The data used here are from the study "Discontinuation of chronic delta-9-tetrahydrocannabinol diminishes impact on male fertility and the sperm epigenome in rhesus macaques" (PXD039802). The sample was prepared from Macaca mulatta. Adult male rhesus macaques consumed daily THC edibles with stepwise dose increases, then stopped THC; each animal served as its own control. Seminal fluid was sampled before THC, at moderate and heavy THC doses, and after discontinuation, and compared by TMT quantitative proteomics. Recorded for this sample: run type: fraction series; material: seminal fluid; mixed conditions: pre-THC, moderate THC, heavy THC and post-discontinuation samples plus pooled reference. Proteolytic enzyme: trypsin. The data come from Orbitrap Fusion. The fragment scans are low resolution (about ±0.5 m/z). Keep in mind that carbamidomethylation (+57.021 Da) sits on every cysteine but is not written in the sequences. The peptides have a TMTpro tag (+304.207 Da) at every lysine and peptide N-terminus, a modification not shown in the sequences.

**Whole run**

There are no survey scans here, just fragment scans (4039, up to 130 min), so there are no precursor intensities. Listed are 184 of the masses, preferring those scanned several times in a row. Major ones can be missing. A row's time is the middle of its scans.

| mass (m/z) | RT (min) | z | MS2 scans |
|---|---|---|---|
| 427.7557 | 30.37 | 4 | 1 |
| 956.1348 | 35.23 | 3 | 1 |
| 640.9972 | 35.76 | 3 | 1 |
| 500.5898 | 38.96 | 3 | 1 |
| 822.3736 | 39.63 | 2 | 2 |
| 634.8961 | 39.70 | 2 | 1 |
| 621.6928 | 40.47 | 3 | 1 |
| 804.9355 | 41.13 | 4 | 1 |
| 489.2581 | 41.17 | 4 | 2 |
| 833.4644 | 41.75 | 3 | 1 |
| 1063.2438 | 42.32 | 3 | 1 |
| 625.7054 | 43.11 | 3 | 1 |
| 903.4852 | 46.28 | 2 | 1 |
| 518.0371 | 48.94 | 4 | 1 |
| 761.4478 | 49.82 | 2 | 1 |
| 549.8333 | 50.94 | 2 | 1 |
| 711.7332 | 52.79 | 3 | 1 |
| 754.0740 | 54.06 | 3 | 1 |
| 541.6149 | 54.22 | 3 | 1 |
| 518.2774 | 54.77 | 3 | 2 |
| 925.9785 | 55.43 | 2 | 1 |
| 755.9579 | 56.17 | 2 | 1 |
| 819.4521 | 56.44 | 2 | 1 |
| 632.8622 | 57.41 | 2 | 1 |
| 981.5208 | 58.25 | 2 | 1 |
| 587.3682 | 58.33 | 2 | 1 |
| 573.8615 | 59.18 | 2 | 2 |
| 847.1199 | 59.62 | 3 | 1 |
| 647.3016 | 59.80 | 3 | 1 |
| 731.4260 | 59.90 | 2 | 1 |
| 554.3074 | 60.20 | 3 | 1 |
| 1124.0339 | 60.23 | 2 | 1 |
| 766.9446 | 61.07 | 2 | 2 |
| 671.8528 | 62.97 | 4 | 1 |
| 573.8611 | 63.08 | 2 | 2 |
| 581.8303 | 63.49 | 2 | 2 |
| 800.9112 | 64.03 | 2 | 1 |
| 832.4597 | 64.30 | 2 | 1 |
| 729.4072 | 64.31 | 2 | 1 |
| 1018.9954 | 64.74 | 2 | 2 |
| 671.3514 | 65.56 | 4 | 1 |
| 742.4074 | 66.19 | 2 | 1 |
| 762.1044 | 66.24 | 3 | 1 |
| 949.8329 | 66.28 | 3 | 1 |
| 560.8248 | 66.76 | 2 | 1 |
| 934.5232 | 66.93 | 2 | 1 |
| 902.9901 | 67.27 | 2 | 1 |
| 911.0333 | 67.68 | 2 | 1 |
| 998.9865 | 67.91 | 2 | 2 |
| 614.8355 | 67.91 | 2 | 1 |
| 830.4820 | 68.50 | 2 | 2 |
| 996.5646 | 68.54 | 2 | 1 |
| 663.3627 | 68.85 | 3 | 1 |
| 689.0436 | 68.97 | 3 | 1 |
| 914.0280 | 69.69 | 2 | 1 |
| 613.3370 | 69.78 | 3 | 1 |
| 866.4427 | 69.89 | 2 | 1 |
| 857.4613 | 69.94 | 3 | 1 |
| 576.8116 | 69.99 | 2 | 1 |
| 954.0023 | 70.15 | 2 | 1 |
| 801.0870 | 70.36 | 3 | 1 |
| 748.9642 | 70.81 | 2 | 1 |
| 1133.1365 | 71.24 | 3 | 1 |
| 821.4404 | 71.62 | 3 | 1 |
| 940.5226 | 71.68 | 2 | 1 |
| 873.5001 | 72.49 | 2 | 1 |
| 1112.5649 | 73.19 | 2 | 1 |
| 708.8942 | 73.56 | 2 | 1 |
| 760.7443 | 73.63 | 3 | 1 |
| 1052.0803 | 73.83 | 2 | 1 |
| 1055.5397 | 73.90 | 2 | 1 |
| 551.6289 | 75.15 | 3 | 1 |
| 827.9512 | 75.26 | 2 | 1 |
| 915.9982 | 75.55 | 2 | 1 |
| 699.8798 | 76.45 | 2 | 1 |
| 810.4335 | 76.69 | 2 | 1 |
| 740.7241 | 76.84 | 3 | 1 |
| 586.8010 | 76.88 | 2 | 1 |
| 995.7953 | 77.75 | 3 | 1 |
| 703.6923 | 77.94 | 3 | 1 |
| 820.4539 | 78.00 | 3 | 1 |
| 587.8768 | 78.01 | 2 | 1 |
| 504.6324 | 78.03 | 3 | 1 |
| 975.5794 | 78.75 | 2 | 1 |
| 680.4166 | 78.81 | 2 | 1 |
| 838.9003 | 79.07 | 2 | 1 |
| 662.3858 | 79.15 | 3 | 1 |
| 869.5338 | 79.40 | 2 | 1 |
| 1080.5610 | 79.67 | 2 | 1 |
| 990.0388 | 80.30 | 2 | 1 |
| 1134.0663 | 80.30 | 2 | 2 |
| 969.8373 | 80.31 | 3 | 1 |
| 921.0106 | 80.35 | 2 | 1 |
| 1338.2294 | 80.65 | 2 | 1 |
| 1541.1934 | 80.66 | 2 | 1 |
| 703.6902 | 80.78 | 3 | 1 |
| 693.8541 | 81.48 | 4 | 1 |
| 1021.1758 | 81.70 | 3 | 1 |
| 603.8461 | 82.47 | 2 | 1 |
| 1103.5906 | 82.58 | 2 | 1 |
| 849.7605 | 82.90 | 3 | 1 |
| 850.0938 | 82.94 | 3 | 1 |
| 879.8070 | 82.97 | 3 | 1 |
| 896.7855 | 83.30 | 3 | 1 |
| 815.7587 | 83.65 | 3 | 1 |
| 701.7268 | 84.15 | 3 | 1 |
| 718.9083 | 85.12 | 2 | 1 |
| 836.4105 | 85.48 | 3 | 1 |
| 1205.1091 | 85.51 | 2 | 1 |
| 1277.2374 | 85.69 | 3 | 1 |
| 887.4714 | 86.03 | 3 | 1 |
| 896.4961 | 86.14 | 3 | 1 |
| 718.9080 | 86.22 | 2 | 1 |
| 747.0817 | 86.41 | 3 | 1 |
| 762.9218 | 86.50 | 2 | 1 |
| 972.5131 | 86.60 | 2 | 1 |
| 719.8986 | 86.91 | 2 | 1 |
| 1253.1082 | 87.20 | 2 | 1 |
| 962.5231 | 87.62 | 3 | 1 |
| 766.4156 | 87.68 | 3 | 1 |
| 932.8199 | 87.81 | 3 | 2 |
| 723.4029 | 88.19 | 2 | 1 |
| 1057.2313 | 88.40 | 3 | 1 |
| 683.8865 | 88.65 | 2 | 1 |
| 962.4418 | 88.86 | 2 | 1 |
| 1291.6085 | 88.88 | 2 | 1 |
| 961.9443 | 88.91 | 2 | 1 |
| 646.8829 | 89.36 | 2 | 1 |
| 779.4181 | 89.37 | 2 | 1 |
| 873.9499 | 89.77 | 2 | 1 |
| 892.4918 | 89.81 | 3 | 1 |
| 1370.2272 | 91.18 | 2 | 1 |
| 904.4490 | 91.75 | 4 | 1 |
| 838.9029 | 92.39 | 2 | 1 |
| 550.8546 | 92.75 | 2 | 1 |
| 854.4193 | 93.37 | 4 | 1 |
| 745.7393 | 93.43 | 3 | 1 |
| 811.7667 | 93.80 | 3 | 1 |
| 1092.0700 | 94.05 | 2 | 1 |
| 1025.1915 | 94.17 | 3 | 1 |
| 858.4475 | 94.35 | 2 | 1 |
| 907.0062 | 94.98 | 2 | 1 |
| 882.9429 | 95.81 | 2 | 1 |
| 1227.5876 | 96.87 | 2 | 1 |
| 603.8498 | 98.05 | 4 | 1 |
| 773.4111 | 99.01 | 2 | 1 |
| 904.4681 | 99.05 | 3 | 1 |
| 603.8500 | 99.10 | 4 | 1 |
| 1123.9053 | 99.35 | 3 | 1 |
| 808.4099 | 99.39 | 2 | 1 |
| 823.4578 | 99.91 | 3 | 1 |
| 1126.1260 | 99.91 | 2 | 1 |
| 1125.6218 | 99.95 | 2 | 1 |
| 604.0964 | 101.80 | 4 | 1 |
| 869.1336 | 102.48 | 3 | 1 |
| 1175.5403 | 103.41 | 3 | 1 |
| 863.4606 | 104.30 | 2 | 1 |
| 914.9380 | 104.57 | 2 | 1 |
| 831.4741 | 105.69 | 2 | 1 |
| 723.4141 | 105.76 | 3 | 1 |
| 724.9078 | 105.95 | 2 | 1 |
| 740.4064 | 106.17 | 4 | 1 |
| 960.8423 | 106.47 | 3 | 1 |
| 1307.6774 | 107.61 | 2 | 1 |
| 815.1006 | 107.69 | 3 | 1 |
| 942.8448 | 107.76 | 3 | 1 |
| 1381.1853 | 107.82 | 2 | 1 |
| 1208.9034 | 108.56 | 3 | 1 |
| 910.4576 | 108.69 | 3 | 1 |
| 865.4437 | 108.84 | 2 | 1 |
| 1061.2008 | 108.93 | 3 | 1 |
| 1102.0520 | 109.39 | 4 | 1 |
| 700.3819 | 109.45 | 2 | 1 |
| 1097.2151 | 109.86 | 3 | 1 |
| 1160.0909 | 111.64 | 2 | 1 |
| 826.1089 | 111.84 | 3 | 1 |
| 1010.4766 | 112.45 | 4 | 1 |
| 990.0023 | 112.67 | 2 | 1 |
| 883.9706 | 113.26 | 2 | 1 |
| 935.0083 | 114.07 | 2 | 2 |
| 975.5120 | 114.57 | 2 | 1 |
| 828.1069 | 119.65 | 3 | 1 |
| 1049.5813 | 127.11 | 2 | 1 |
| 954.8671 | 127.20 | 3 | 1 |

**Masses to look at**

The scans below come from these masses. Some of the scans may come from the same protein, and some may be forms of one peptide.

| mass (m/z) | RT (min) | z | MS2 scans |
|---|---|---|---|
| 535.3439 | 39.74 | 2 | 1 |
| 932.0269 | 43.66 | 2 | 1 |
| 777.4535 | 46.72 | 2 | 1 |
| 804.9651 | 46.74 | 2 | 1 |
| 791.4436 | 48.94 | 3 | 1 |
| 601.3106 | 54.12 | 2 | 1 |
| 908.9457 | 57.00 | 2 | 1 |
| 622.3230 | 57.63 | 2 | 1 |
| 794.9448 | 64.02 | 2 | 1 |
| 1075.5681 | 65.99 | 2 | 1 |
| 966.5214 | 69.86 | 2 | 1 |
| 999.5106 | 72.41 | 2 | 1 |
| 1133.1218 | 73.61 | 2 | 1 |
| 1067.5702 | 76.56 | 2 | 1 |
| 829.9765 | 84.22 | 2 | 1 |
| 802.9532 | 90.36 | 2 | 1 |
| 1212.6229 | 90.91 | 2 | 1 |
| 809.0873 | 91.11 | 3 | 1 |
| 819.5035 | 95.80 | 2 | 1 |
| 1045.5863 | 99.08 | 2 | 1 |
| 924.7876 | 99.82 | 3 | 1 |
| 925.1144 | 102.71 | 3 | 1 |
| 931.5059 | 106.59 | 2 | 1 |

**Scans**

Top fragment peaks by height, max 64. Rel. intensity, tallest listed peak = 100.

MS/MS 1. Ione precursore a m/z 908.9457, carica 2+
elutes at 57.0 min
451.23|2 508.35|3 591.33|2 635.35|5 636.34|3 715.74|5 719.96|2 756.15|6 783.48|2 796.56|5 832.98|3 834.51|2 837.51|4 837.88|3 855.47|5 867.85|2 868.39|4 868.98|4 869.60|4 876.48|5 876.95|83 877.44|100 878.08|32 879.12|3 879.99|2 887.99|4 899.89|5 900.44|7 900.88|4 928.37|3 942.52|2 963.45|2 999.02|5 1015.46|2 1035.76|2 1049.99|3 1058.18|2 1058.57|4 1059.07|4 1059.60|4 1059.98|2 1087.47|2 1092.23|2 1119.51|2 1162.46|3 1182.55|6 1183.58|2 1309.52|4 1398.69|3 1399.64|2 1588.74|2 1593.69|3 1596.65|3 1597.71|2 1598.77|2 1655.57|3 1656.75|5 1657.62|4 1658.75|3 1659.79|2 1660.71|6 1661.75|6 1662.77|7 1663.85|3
Peak identities: 451.23 is y1, 508.35 is y2, 1182.55 is y7, 1398.69 is y9, 635.35 is b3, 855.47 is b5, 1015.46 is b6, 1162.46 is b7, 1309.52 is b8, 837.51 is b5-H2O, 1183.58 is y7 iso1, 1399.64 is y9 iso1
Assignment: NSEGYCFM[Oxidation]GK (prob. 90%)

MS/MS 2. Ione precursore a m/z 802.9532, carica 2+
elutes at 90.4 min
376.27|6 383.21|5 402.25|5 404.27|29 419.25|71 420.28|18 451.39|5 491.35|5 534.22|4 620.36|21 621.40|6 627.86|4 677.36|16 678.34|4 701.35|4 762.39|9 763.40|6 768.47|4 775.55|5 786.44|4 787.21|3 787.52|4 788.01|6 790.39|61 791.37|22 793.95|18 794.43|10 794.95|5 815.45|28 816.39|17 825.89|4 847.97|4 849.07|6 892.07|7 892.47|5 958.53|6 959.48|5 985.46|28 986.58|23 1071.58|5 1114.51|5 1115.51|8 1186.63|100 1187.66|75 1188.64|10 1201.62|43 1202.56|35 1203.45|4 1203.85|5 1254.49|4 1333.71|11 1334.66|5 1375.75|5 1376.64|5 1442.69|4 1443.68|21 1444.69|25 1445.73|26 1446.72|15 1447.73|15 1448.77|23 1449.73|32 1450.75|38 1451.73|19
Peak identities: 419.25 is y3, 534.22 is y4, 815.45 is y7, 985.46 is y9, 1114.51 is y10, 1201.62 is y11, 404.27 is b1, 491.35 is b2, 620.36 is b3, 677.36 is b4, 790.39 is b5, 958.53 is b7, 1071.58 is b8, 1186.63 is b9, 1333.71 is b10, 402.25 is y3-NH3, 701.35 is y6-NH3, 376.27 is a1, 762.39 is a5, 793.95 is p-H2O^2, 420.28 is y3 iso1, 621.40 is b3 iso1, 678.34 is b4 iso1, 791.37 is b5 iso1, 816.39 is y7 iso1, 1187.66 is b9 iso1, 1202.56 is y11 iso1, 1334.66 is b10 iso1
Assignment: VSEGLPALDFPR (prob. 99%)

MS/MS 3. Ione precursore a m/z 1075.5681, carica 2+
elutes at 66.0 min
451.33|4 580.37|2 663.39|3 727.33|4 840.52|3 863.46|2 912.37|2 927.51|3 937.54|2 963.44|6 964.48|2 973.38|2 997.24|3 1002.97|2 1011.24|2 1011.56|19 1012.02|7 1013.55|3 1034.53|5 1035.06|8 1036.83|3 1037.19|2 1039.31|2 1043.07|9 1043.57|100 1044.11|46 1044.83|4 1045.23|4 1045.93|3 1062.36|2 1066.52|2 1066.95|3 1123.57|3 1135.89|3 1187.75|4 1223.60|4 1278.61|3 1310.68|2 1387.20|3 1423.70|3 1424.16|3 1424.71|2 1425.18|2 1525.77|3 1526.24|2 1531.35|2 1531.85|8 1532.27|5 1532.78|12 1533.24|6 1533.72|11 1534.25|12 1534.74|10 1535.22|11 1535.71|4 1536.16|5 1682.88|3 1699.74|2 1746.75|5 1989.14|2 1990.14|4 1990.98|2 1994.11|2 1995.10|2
Peak identities: 451.33 is y1, 580.37 is y2, 727.33 is y3, 840.52 is y4, 927.51 is y5, 1187.75 is y7, 1746.75 is y12, 963.44 is b6, 1223.60 is b8, 1310.68 is b9, 1423.70 is b10, 1699.74 is b12, 1682.88 is b12-NH3, 964.48 is b6 iso1
Assignment: VTTNQDM[Oxidation]LSIM[Oxidation]EK (prob. 90%)

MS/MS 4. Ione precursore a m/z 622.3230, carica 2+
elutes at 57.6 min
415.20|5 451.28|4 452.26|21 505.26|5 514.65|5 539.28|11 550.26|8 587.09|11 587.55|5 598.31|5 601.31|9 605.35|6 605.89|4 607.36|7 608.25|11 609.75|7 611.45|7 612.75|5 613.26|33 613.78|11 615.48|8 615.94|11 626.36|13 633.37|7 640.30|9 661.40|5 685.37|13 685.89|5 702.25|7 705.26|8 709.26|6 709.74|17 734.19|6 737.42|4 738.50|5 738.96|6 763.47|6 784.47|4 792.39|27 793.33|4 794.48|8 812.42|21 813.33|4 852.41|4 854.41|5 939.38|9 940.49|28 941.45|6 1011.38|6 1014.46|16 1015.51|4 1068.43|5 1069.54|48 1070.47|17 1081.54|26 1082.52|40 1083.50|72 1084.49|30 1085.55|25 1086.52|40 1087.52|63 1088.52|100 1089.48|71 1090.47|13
Peak identities: 705.26 is y5, 792.39 is y6, 452.26 is b1, 539.28 is b2, 626.36 is b3, 812.42 is b4, 940.49 is b5, 1069.54 is b6, 415.20 is y3-NH3, 601.31 is y4-NH3, 608.25 is b3-H2O, 794.48 is b4-H2O, 598.31 is a3, 784.47 is a4, 613.26 is p-H2O^2, 793.33 is y6 iso1, 813.33 is b4 iso1, 941.45 is b5 iso1, 1070.47 is b6 iso1
Assignment: FSSWQER (prob. 99%)

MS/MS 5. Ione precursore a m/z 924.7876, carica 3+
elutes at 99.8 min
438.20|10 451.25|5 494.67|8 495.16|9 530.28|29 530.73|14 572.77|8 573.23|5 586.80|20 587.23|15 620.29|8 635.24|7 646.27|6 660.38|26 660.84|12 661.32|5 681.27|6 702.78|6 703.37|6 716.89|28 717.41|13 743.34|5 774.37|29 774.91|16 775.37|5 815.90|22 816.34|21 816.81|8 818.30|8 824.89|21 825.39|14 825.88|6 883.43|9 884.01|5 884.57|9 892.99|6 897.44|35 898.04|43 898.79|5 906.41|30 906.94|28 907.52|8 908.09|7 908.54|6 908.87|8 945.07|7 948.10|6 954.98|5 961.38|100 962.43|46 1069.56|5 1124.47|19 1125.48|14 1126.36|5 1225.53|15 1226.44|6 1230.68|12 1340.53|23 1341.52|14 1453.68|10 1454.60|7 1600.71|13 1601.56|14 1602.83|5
Peak identities: 635.24 is y5, 961.38 is y8, 1124.47 is y9, 1225.53 is y10, 1340.53 is y11, 1453.68 is y12, 1600.71 is y13, 892.99 is y15^2, 681.27 is b3, 818.30 is b4, 438.20 is b5^2, 494.67 is b6^2, 530.28 is b7^2, 586.80 is b8^2, 660.38 is b9^2, 716.89 is b10^2, 774.37 is b11^2, 824.89 is b12^2, 906.41 is b13^2, 954.98 is b14^2, 1069.56 is b16^2, 884.01 is y15-H2O^2, 815.90 is b12-H2O^2, 897.44 is b13-H2O^2, 962.43 is y8 iso1, 1125.48 is y9 iso1, 1226.44 is y10 iso1, 1341.52 is y11 iso1, 1454.60 is y12 iso1, 1601.56 is y13 iso1
Assignment: DNFHGLAIFLDTYPNDETTER (prob. 99%)

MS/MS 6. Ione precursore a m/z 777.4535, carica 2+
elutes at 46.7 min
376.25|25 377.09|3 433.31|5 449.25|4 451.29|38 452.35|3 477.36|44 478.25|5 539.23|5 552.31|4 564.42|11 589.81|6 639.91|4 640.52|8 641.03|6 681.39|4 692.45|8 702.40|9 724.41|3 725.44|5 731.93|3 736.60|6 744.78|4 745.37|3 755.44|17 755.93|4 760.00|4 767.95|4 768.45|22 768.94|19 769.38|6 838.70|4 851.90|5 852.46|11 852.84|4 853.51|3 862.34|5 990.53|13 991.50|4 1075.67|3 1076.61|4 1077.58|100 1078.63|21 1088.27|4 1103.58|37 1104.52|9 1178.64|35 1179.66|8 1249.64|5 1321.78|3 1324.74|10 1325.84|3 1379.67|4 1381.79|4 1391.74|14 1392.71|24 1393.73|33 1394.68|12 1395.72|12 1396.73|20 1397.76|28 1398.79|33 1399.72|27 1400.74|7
Peak identities: 451.29 is y1, 564.42 is y2, 692.45 is y3, 852.46 is y4, 1077.58 is y6, 1178.64 is y7, 589.81 is y7^2, 376.25 is b1, 477.36 is b2, 702.40 is b4, 862.34 is b5, 990.53 is b6, 1103.58 is b7, 433.31 is y1-H2O, 449.25 is a2, 1075.67 is a7, 768.45 is p-H2O^2, 377.09 is b1 iso1, 452.35 is y1 iso1, 478.25 is b2 iso1, 991.50 is b6 iso1, 1078.63 is y6 iso1, 1104.52 is b7 iso1, 1179.66 is y7 iso1
Assignment: ATPQCQIK (prob. 99%)

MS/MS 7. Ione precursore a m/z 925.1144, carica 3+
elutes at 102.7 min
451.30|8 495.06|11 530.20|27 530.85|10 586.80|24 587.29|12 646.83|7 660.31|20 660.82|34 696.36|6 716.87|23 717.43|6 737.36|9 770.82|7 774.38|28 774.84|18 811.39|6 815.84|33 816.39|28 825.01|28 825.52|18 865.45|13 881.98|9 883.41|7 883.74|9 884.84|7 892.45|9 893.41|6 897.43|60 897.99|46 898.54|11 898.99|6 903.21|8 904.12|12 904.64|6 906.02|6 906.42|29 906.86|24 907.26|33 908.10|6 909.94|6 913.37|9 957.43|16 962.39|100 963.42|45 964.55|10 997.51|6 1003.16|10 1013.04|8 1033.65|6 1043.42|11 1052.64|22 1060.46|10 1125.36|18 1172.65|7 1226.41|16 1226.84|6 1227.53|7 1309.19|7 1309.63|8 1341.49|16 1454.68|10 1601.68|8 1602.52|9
Peak identities: 865.45 is y7, 962.39 is y8, 1125.36 is y9, 1226.41 is y10, 1341.49 is y11, 1454.68 is y12, 1601.68 is y13, 495.06 is b6^2, 530.20 is b7^2, 1172.65 is b8, 586.80 is b8^2, 660.82 is b9^2, 716.87 is b10^2, 774.38 is b11^2, 825.01 is b12^2, 906.42 is b13^2, 815.84 is b12-H2O^2, 897.43 is b13-H2O^2, 963.42 is y8 iso1, 1602.52 is y13 iso1
Assignment: DNFHGLAIFLDTYPN[Deamidated]DETTER (prob. 40%)

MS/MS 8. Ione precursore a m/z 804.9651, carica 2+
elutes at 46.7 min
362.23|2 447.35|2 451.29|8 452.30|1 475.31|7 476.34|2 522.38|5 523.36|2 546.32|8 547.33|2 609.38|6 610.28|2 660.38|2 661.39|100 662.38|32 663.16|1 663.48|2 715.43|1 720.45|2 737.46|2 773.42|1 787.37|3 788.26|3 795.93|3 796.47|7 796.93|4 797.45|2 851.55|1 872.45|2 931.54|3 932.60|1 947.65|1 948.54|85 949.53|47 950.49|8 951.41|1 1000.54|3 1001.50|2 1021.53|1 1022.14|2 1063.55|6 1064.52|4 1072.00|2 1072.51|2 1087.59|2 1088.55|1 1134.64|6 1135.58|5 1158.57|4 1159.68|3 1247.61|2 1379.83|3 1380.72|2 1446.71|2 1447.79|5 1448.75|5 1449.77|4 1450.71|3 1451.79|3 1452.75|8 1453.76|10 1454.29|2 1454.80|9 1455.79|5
Peak identities: 451.29 is y1, 522.38 is y2, 609.38 is y3, 737.46 is y4, 948.54 is y6, 1063.55 is y7, 1134.64 is y8, 362.23 is b1, 475.31 is b2, 546.32 is b3, 661.39 is b4, 872.45 is b6, 1000.54 is b7, 1087.59 is b8, 1158.57 is b9, 931.54 is y6-NH3, 795.93 is p-H2O^2, 452.30 is y1 iso1, 476.34 is b2 iso1, 523.36 is y2 iso1, 547.33 is b3 iso1, 610.28 is y3 iso1, 662.38 is b4 iso1, 932.60 is y6-NH3 iso1, 949.53 is y6 iso1, 1001.50 is b7 iso1, 1064.52 is y7 iso1, 1088.55 is b8 iso1, 1135.58 is y8 iso1, 1159.68 is b9 iso1
Assignment: GIADPNQSAK (prob. 99%)

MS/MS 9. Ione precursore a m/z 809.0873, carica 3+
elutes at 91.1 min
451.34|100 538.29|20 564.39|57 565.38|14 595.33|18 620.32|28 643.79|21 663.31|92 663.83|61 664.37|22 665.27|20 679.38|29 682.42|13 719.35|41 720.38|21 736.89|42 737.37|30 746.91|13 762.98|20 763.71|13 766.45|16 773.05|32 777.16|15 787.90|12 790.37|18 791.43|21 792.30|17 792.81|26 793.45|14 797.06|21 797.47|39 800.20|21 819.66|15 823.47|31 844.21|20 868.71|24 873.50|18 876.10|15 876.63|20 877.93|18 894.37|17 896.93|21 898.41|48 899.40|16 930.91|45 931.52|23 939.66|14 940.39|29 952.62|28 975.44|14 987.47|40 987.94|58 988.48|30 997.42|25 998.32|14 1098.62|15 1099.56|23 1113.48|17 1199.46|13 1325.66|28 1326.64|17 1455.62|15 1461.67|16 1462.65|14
Peak identities: 451.34 is y1, 564.39 is y2, 679.38 is y3, 766.45 is y4, 823.47 is y5, 952.62 is y6, 1099.56 is y7, 940.39 is b5, 1098.62 is b7, 1325.66 is b9, 663.31 is b9^2, 736.89 is b10^2, 873.50 is b13^2, 930.91 is b14^2, 987.94 is b15^2, 565.38 is y2 iso1
Assignment: CAEFQSANLFEGSDLK as its M+1 isotope (prob. 99%)

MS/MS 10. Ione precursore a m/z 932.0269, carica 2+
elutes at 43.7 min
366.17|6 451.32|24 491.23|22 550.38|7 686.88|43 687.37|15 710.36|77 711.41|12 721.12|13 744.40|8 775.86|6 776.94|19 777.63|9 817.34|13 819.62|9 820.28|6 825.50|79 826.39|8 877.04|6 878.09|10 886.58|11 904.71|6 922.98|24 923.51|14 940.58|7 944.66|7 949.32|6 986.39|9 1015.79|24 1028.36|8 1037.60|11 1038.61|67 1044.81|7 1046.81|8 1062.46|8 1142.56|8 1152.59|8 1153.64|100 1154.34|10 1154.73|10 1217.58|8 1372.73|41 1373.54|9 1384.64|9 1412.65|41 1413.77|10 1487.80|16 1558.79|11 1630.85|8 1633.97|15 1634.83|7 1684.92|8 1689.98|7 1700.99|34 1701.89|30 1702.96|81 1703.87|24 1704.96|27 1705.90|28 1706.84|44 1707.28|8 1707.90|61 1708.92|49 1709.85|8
Peak identities: 451.32 is y1, 550.38 is y2, 710.36 is y3, 825.50 is y4, 940.58 is y5, 1372.73 is y6, 686.88 is y6^2, 1487.80 is y7, 744.40 is y7^2, 491.23 is b2, 923.51 is b3, 1038.61 is b4, 1153.64 is b5, 1412.65 is b7, 922.98 is p-H2O^2, 711.41 is y3 iso1, 826.39 is y4 iso1, 1373.54 is y6 iso1, 1413.77 is b7 iso1
Assignment: ADKDDCVK (prob. 99%)

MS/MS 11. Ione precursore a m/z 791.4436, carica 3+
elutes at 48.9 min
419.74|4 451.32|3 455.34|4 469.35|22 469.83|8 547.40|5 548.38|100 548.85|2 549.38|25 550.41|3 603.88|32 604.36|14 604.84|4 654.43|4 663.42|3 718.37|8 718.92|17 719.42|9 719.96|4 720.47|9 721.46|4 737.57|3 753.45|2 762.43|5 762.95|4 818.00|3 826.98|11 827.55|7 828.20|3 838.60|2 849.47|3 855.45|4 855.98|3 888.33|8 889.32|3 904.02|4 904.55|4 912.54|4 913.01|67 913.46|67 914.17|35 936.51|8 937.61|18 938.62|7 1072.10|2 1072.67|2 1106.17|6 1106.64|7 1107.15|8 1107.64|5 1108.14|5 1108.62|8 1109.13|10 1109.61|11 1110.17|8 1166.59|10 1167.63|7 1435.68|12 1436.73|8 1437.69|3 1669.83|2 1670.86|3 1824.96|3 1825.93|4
Peak identities: 451.32 is y1, 548.38 is y2, 663.42 is y3, 720.47 is y4, 849.47 is y5, 936.51 is y6, 1166.59 is y8, 1435.68 is y11, 718.37 is y11^2, 737.57 is b1, 838.60 is b2, 419.74 is b2^2, 937.61 is b3, 469.35 is b3^2, 603.88 is b6^2, 654.43 is b7^2, 762.43 is b9^2, 826.98 is b10^2, 855.45 is b11^2, 1824.96 is b12, 913.46 is b12^2, 753.45 is b9-H2O^2, 818.00 is b10-H2O^2, 904.02 is b12-H2O^2, 721.46 is y4 iso1, 938.62 is b3 iso1, 1167.63 is y8 iso1, 1825.93 is b12 iso1
Assignment: KTVPGDTESEGDPK (prob. 99%)

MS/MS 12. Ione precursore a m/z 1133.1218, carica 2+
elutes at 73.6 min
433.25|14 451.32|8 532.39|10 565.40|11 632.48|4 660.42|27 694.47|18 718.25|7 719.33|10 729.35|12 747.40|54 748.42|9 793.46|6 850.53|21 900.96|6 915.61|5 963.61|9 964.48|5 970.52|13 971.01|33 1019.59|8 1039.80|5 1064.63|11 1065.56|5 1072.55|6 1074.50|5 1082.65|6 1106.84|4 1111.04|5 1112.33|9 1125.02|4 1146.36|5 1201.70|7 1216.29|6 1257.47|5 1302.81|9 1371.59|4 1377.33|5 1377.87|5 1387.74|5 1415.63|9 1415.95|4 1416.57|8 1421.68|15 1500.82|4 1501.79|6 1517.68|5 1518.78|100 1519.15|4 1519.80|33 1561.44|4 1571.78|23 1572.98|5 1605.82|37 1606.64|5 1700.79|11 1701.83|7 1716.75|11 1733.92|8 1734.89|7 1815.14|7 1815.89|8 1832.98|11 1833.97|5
Peak identities: 451.32 is y1, 565.40 is y2, 694.47 is y3, 793.46 is y4, 850.53 is y5, 963.61 is y6, 1064.63 is y7, 1421.68 is y10, 1518.78 is y11, 1605.82 is y12, 1733.92 is y13, 1832.98 is y14, 433.25 is b1, 532.39 is b2, 660.42 is b3, 747.40 is b4, 1072.55 is b7, 1201.70 is b8, 1302.81 is b9, 1415.63 is b10, 1571.78 is b12, 1700.79 is b13, 1500.82 is y11-H2O, 1501.79 is y11-NH3, 1815.89 is y14-NH3, 729.35 is b4-H2O, 632.48 is a3, 719.33 is a4, 1387.74 is a10, 748.42 is b4 iso1, 964.48 is y6 iso1, 1065.56 is y7 iso1, 1606.64 is y12 iso1, 1701.83 is b13 iso1, 1734.89 is y13 iso1, 1833.97 is y14 iso1
Assignment: QVQSPPMETLGVENK (prob. 99%)

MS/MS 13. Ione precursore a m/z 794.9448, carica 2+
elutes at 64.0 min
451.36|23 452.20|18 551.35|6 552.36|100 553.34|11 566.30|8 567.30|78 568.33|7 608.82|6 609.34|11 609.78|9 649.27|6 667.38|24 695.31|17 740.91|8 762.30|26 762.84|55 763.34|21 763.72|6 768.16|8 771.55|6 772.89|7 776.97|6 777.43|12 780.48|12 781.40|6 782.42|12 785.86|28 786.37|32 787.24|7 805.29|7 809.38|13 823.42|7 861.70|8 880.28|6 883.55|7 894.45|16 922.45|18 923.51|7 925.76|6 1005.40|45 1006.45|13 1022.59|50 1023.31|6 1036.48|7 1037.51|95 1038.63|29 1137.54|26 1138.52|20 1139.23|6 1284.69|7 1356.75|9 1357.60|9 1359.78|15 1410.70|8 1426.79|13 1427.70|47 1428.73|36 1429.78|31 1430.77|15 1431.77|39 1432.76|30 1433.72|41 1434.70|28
Peak identities: 451.36 is y1, 552.36 is y2, 780.48 is y4, 894.45 is y5, 1022.59 is y6, 1137.54 is y7, 567.30 is b2, 695.31 is b3, 809.38 is b4, 922.45 is b5, 1037.51 is b6, 667.38 is y3 or a3, 785.86 is p-H2O^2, 553.34 is y2 iso1, 568.33 is b2 iso1, 923.51 is b5 iso1, 1038.63 is b6 iso1
Assignment: FDQNLDTK (prob. 99%)

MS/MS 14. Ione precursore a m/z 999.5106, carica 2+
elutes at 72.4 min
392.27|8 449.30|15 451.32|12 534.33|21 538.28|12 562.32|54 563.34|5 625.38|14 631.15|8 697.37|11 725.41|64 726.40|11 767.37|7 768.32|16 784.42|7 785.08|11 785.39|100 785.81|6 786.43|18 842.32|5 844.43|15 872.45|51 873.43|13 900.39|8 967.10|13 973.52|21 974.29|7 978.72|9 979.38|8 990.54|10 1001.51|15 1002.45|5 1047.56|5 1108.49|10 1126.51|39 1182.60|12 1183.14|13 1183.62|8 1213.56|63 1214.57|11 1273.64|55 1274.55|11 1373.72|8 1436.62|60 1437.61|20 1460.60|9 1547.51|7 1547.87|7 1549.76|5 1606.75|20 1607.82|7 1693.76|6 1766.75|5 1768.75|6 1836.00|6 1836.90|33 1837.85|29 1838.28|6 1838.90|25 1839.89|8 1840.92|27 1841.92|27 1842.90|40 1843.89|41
Peak identities: 451.32 is y1, 538.28 is y2, 625.38 is y3, 785.39 is y4, 900.39 is y5, 1126.51 is y7, 1273.64 is y8, 1436.62 is y9, 1549.76 is y10, 1606.75 is y11, 392.27 is b1, 449.30 is b2, 562.32 is b3, 725.41 is b4, 872.45 is b5, 1001.51 is b6, 1213.56 is b8, 1373.72 is b9, 1460.60 is b10, 1547.87 is b11, 767.37 is y4-H2O, 768.32 is y4-NH3, 979.38 is y6-H2O, 1108.49 is y7-H2O, 534.33 is a3, 697.37 is a4, 844.43 is a5, 973.52 is a6, 990.54 is p-H2O^2, 563.34 is b3 iso1, 726.40 is b4 iso1, 873.43 is b5 iso1, 1002.45 is b6 iso1, 1214.57 is b8 iso1, 1274.55 is y8 iso1, 1437.61 is y9 iso1, 1607.82 is y11 iso1
Assignment: SGIYFEPDCSSK (prob. 99%)

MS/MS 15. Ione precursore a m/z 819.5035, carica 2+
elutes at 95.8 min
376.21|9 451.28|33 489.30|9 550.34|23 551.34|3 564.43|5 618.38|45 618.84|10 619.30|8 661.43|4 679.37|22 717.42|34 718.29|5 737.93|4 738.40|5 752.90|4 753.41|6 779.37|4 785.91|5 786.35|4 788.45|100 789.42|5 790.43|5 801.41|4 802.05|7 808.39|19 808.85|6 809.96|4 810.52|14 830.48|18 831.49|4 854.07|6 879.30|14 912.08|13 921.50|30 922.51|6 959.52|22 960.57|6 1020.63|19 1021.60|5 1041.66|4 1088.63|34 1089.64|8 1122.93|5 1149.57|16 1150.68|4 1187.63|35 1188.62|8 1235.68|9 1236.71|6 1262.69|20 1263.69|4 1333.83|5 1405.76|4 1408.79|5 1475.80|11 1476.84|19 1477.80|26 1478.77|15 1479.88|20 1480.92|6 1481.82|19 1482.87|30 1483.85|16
Peak identities: 451.28 is y1, 550.34 is y2, 679.37 is y3, 808.39 is y4, 921.50 is y5, 1020.63 is y6, 1149.57 is y7, 1262.69 is y8, 376.21 is b1, 489.30 is b2, 618.38 is b3, 717.42 is b4, 830.48 is b5, 959.52 is b6, 1088.63 is b7, 1187.63 is b8, 661.43 is y3-H2O, 790.43 is y4-H2O, 810.52 is p-H2O^2, 551.34 is y2 iso1, 718.29 is b4 iso1, 831.49 is b5 iso1, 922.51 is y5 iso1, 960.57 is b6 iso1, 1021.60 is y6 iso1, 1089.64 is b7 iso1, 1150.68 is y7 iso1, 1188.62 is b8 iso1, 1263.69 is y8 iso1
Assignment: ALEVLEEVK (prob. 99%)

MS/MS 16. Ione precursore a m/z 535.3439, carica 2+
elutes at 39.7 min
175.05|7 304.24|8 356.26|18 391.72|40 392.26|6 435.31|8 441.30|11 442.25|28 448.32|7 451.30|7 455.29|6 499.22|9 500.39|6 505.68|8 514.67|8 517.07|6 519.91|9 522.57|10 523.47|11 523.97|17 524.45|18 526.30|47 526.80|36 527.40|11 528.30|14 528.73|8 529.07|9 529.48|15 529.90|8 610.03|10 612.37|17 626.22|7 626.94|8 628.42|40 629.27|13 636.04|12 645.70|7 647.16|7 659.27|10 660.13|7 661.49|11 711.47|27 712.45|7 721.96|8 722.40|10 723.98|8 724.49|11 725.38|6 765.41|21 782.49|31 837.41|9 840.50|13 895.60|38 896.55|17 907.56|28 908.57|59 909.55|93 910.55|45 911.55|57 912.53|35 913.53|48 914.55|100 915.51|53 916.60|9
Peak identities: 175.05 is y1, 628.42 is y6, 442.25 is b1, 499.22 is b2, 612.37 is b3, 711.47 is b4, 356.26 is b4^2, 782.49 is b5, 391.72 is b5^2, 895.60 is b6, 448.32 is b6^2, 441.30 is y4-NH3, 526.30 is p-H2O^2, 629.27 is y6 iso1, 712.45 is b4 iso1, 896.55 is b6 iso1
Assignment: HGIVALR (prob. 98%)

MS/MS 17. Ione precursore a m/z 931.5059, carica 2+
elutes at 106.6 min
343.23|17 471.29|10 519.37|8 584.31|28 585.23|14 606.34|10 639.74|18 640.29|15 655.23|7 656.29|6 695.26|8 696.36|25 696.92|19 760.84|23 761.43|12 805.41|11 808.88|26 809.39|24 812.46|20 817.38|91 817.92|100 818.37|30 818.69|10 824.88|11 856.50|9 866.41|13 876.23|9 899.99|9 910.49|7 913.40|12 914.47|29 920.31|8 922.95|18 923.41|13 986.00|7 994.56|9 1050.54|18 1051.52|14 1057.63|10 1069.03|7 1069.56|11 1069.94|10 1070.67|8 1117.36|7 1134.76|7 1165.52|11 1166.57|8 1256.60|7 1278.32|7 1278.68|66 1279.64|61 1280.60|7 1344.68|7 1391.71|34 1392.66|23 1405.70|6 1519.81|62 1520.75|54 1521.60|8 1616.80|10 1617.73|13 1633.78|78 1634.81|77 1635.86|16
Peak identities: nothing assigned
Assignment: no confident match

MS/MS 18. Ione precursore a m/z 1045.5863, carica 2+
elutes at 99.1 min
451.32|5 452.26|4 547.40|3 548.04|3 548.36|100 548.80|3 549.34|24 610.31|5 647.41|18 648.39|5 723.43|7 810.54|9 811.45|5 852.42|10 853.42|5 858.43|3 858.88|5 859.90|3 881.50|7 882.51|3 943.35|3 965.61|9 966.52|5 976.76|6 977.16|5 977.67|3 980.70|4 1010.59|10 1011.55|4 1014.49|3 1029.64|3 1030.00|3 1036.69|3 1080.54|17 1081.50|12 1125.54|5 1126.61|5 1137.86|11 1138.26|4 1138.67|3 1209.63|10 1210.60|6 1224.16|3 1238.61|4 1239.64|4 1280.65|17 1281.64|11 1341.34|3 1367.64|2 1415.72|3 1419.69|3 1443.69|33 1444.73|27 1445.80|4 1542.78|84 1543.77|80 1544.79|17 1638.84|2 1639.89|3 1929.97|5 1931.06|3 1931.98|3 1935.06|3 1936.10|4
Peak identities: nothing assigned
Assignment: no reliable match

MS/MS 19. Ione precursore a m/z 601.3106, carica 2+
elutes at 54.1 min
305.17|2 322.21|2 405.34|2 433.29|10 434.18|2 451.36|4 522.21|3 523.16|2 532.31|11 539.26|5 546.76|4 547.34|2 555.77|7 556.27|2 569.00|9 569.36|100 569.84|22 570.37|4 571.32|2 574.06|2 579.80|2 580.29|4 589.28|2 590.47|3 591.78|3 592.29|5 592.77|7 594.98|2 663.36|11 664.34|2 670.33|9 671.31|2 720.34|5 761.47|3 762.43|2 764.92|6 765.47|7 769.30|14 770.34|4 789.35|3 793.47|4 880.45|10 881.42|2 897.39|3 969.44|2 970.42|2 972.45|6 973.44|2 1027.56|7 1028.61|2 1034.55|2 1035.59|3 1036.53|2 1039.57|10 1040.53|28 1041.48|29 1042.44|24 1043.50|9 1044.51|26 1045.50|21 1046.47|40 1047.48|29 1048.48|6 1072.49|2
Peak identities: 322.21 is y2, 539.26 is y4, 670.33 is y5, 769.30 is y6, 433.29 is b1, 532.31 is b2, 663.36 is b3, 720.34 is b4, 880.45 is b5, 1027.56 is b6, 522.21 is y4-NH3, 592.29 is p-H2O^2, 434.18 is b1 iso1, 664.34 is b3 iso1, 671.31 is y5 iso1, 770.34 is y6 iso1, 881.42 is b5 iso1, 1028.61 is b6 iso1
Assignment: QVMGCFR (prob. 90%)

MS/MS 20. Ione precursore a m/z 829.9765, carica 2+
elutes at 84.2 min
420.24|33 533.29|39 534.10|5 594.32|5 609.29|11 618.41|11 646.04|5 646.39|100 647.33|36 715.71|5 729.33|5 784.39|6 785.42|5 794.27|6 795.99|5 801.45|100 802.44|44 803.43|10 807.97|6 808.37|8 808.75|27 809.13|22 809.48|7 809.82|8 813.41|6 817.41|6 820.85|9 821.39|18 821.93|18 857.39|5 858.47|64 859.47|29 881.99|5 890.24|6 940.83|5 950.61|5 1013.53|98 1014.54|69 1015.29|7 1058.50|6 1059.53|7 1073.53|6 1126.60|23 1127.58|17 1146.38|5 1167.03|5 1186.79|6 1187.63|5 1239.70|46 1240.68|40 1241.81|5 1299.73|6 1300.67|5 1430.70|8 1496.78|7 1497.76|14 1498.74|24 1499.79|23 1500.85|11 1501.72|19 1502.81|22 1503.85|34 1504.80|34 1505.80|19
Peak identities: 801.45 is y7, 1013.53 is y9, 1126.60 is y10, 1239.70 is y11, 420.24 is b1, 533.29 is b2, 646.39 is b3, 858.47 is b5, 1073.53 is b7, 1186.79 is b8, 1299.73 is b9, 784.39 is y7-NH3, 618.41 is a3, 820.85 is p-H2O^2, 821.93 is p-NH3^2, 534.10 is b2 iso1, 647.33 is b3 iso1, 802.44 is y7 iso1, 859.47 is b5 iso1, 1014.54 is y9 iso1, 1127.58 is y10 iso1, 1187.63 is b8 iso1, 1240.68 is y11 iso1, 1300.67 is b9 iso1
Assignment: DLLPDTNIIANR (prob. 99%)

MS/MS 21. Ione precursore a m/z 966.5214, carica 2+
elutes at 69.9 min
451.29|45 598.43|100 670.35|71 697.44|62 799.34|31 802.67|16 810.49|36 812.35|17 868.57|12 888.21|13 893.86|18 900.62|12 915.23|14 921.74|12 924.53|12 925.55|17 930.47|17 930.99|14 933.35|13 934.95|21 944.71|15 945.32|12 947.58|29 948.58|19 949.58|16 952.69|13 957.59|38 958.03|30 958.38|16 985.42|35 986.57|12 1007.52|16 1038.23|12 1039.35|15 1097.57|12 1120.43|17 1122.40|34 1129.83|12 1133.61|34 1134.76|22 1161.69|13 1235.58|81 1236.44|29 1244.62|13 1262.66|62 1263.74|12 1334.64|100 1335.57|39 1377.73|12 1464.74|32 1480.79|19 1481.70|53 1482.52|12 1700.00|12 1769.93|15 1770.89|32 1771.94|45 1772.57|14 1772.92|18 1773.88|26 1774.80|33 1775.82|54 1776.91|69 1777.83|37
Peak identities: 451.29 is y1, 598.43 is y2, 697.44 is y3, 810.49 is y4, 947.58 is y5, 1133.61 is y7, 1262.66 is y8, 1377.73 is y9, 1464.74 is y10, 670.35 is b3, 799.34 is b4, 985.42 is b6, 1122.40 is b7, 1235.58 is b8, 1334.64 is b9, 1481.70 is b10, 930.47 is y5-NH3, 1244.62 is y8-H2O, 957.59 is p-H2O^2, 948.58 is y5 iso1, 986.57 is b6 iso1, 1134.76 is y7 iso1, 1236.44 is b8 iso1, 1263.74 is y8 iso1, 1335.57 is b9 iso1, 1482.52 is b10 iso1
Assignment: YSDEGEHLVFK (prob. 99%)

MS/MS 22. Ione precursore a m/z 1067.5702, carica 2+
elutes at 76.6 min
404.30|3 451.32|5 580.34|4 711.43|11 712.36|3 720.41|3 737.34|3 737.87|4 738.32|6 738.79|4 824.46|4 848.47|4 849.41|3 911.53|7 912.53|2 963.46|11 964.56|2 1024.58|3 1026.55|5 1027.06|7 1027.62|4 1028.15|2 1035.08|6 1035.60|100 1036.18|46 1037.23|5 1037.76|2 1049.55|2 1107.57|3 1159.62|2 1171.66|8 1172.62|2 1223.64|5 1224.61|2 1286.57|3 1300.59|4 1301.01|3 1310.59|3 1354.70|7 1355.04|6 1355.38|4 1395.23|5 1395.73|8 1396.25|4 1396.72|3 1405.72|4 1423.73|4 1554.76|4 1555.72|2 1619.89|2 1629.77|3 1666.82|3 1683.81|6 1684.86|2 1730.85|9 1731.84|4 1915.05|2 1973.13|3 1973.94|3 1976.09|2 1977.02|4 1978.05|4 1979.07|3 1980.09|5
Against scan 3, this peptide measures about 16.00 Da lighter. Recurring here: that scan's b6, b8, b9, b10, y1 and y2. Shifted by that mass: that scan's b12 to 1683.81, y3 to 711.43, y4 to 824.46, y5 to 911.53, y7 to 1171.66.
Peak identities: 451.32 is y1, 580.34 is y2, 711.43 is y3, 824.46 is y4, 911.53 is y5, 1024.58 is y6, 1171.66 is y7, 1286.57 is y8, 1629.77 is y11, 1730.85 is y12, 404.30 is b1, 720.41 is b4, 848.47 is b5, 963.46 is b6, 1223.64 is b8, 1310.59 is b9, 1423.73 is b10, 1554.76 is b11, 1683.81 is b12, 1405.72 is b10-H2O, 1666.82 is b12-NH3, 1395.73 is a10, 712.36 is y3 iso1, 849.41 is b5 iso1, 912.53 is y5 iso1, 964.56 is b6 iso1, 1172.62 is y7 iso1, 1224.61 is b8 iso1, 1555.72 is b11 iso1, 1684.86 is b12 iso1, 1731.84 is y12 iso1
Assignment: VTTNQDM[Oxidation]LSIMEK (prob. 99%)

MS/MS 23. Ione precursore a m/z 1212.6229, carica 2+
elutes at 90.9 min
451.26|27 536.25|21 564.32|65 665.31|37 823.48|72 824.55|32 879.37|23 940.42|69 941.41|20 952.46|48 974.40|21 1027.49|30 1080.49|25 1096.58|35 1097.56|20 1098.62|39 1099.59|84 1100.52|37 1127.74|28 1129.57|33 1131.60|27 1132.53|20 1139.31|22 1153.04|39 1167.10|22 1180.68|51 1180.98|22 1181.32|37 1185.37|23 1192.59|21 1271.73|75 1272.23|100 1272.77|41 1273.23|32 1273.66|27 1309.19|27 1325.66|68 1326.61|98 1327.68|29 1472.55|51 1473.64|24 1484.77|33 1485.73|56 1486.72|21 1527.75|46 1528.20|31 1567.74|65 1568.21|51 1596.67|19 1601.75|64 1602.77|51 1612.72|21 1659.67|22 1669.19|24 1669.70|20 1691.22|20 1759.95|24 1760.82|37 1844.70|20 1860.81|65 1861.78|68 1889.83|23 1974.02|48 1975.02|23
Peak identities: 451.26 is y1, 564.32 is y2, 823.48 is y5, 952.46 is y6, 1099.59 is y7, 1326.61 is y9, 1484.77 is y11, 1612.72 is y12, 1759.95 is y13, 536.25 is b2, 665.31 is b3, 940.42 is b5, 1027.49 is b6, 1098.62 is b7, 1325.66 is b9, 1472.55 is b10, 1601.75 is b11, 1860.81 is b14, 1974.02 is b15, 1080.49 is b7-H2O, 824.55 is y5 iso1, 941.41 is b5 iso1, 1100.52 is y7 iso1, 1327.68 is y9 iso1, 1473.64 is b10 iso1, 1602.77 is b11 iso1, 1861.78 is b14 iso1, 1975.02 is b15 iso1
Assignment: CAEFQSANLFEGSDLK (prob. 99%)

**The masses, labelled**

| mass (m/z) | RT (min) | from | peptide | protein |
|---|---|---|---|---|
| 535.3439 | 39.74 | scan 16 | HGIVALR | CCT6B |
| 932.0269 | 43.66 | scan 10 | ADKDDCVK | Complement component C9 (F7GRY2) |
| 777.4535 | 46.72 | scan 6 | ATPQCQIK | PLA1A |
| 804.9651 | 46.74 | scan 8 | GIADPNQSAK | ADAM7 |
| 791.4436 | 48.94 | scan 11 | KTVPGDTESEGDPK | ADAM7 |
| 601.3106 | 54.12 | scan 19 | QVMGCFR | CTSV |
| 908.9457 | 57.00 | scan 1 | NSEGYCFM[Oxidation]GK | ADAM7 |
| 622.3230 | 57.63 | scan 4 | FSSWQER | ADAM7 |
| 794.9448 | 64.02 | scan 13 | FDQNLDTK | CTSV |
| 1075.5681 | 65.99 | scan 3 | VTTNQDM[Oxidation]LSIM[Oxidation]EK | SERPING1 |
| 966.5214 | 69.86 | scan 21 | YSDEGEHLVFK | ADAM7 |
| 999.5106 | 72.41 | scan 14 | SGIYFEPDCSSK | CTSV |
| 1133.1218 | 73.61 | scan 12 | QVQSPPMETLGVENK | ADAM7 |
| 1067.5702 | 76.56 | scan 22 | VTTNQDM[Oxidation]LSIMEK | SERPING1 |
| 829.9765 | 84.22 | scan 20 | DLLPDTNIIANR | ADAM7 |
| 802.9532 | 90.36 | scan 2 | VSEGLPALDFPR | Complement component C9 (F7GRY2) |
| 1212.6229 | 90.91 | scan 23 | CAEFQSANLFEGSDLK | PLA1A |
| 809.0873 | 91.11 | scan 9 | CAEFQSANLFEGSDLK as its M+1 isotope | PLA1A |
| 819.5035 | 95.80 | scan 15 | ALEVLEEVK | CCT6B |
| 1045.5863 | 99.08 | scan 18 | no label | - |
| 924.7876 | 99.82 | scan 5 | DNFHGLAIFLDTYPNDETTER | LMAN2 |
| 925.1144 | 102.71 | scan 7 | DNFHGLAIFLDTYPN[Deamidated]DETTER (only a guess) | LMAN2, if the peptide is right |
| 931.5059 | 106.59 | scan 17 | no label | - |

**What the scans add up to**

- Scans 1, 4, 8, 11, 12, 20 and 21: 7 peptides of ADAM metallopeptidase domain 7 (ADAM7, A0A5K1VF20). These scans cover residues 147-157, 178-191, 271-277, 321-332, 494-503, 700-714 and 767-776 of its 776 residues.
- Scans 2 and 10: 2 peptides of Complement component C9 (C9, F7GRY2). These scans cover residues 402-409 and 548-559 of its 561 residues.
- Scans 6, 9 and 23: 2 peptides of Phospholipase A1 member A (PLA1A, F6REC7). These scans cover residues 35-50 and 430-437 of its 498 residues.
- Scans 13, 14 and 19: 3 peptides of Cathepsin V (CTSV, F6U683). These scans cover residues 21-28, 90-96 and 262-273 of its 355 residues.
- Scans 15 and 16: 2 peptides of Chaperonin containing TCP1 subunit 6B (CCT6B, A0A1D5QC11). These scans cover residues 130-138 and 308-314 of its 531 residues.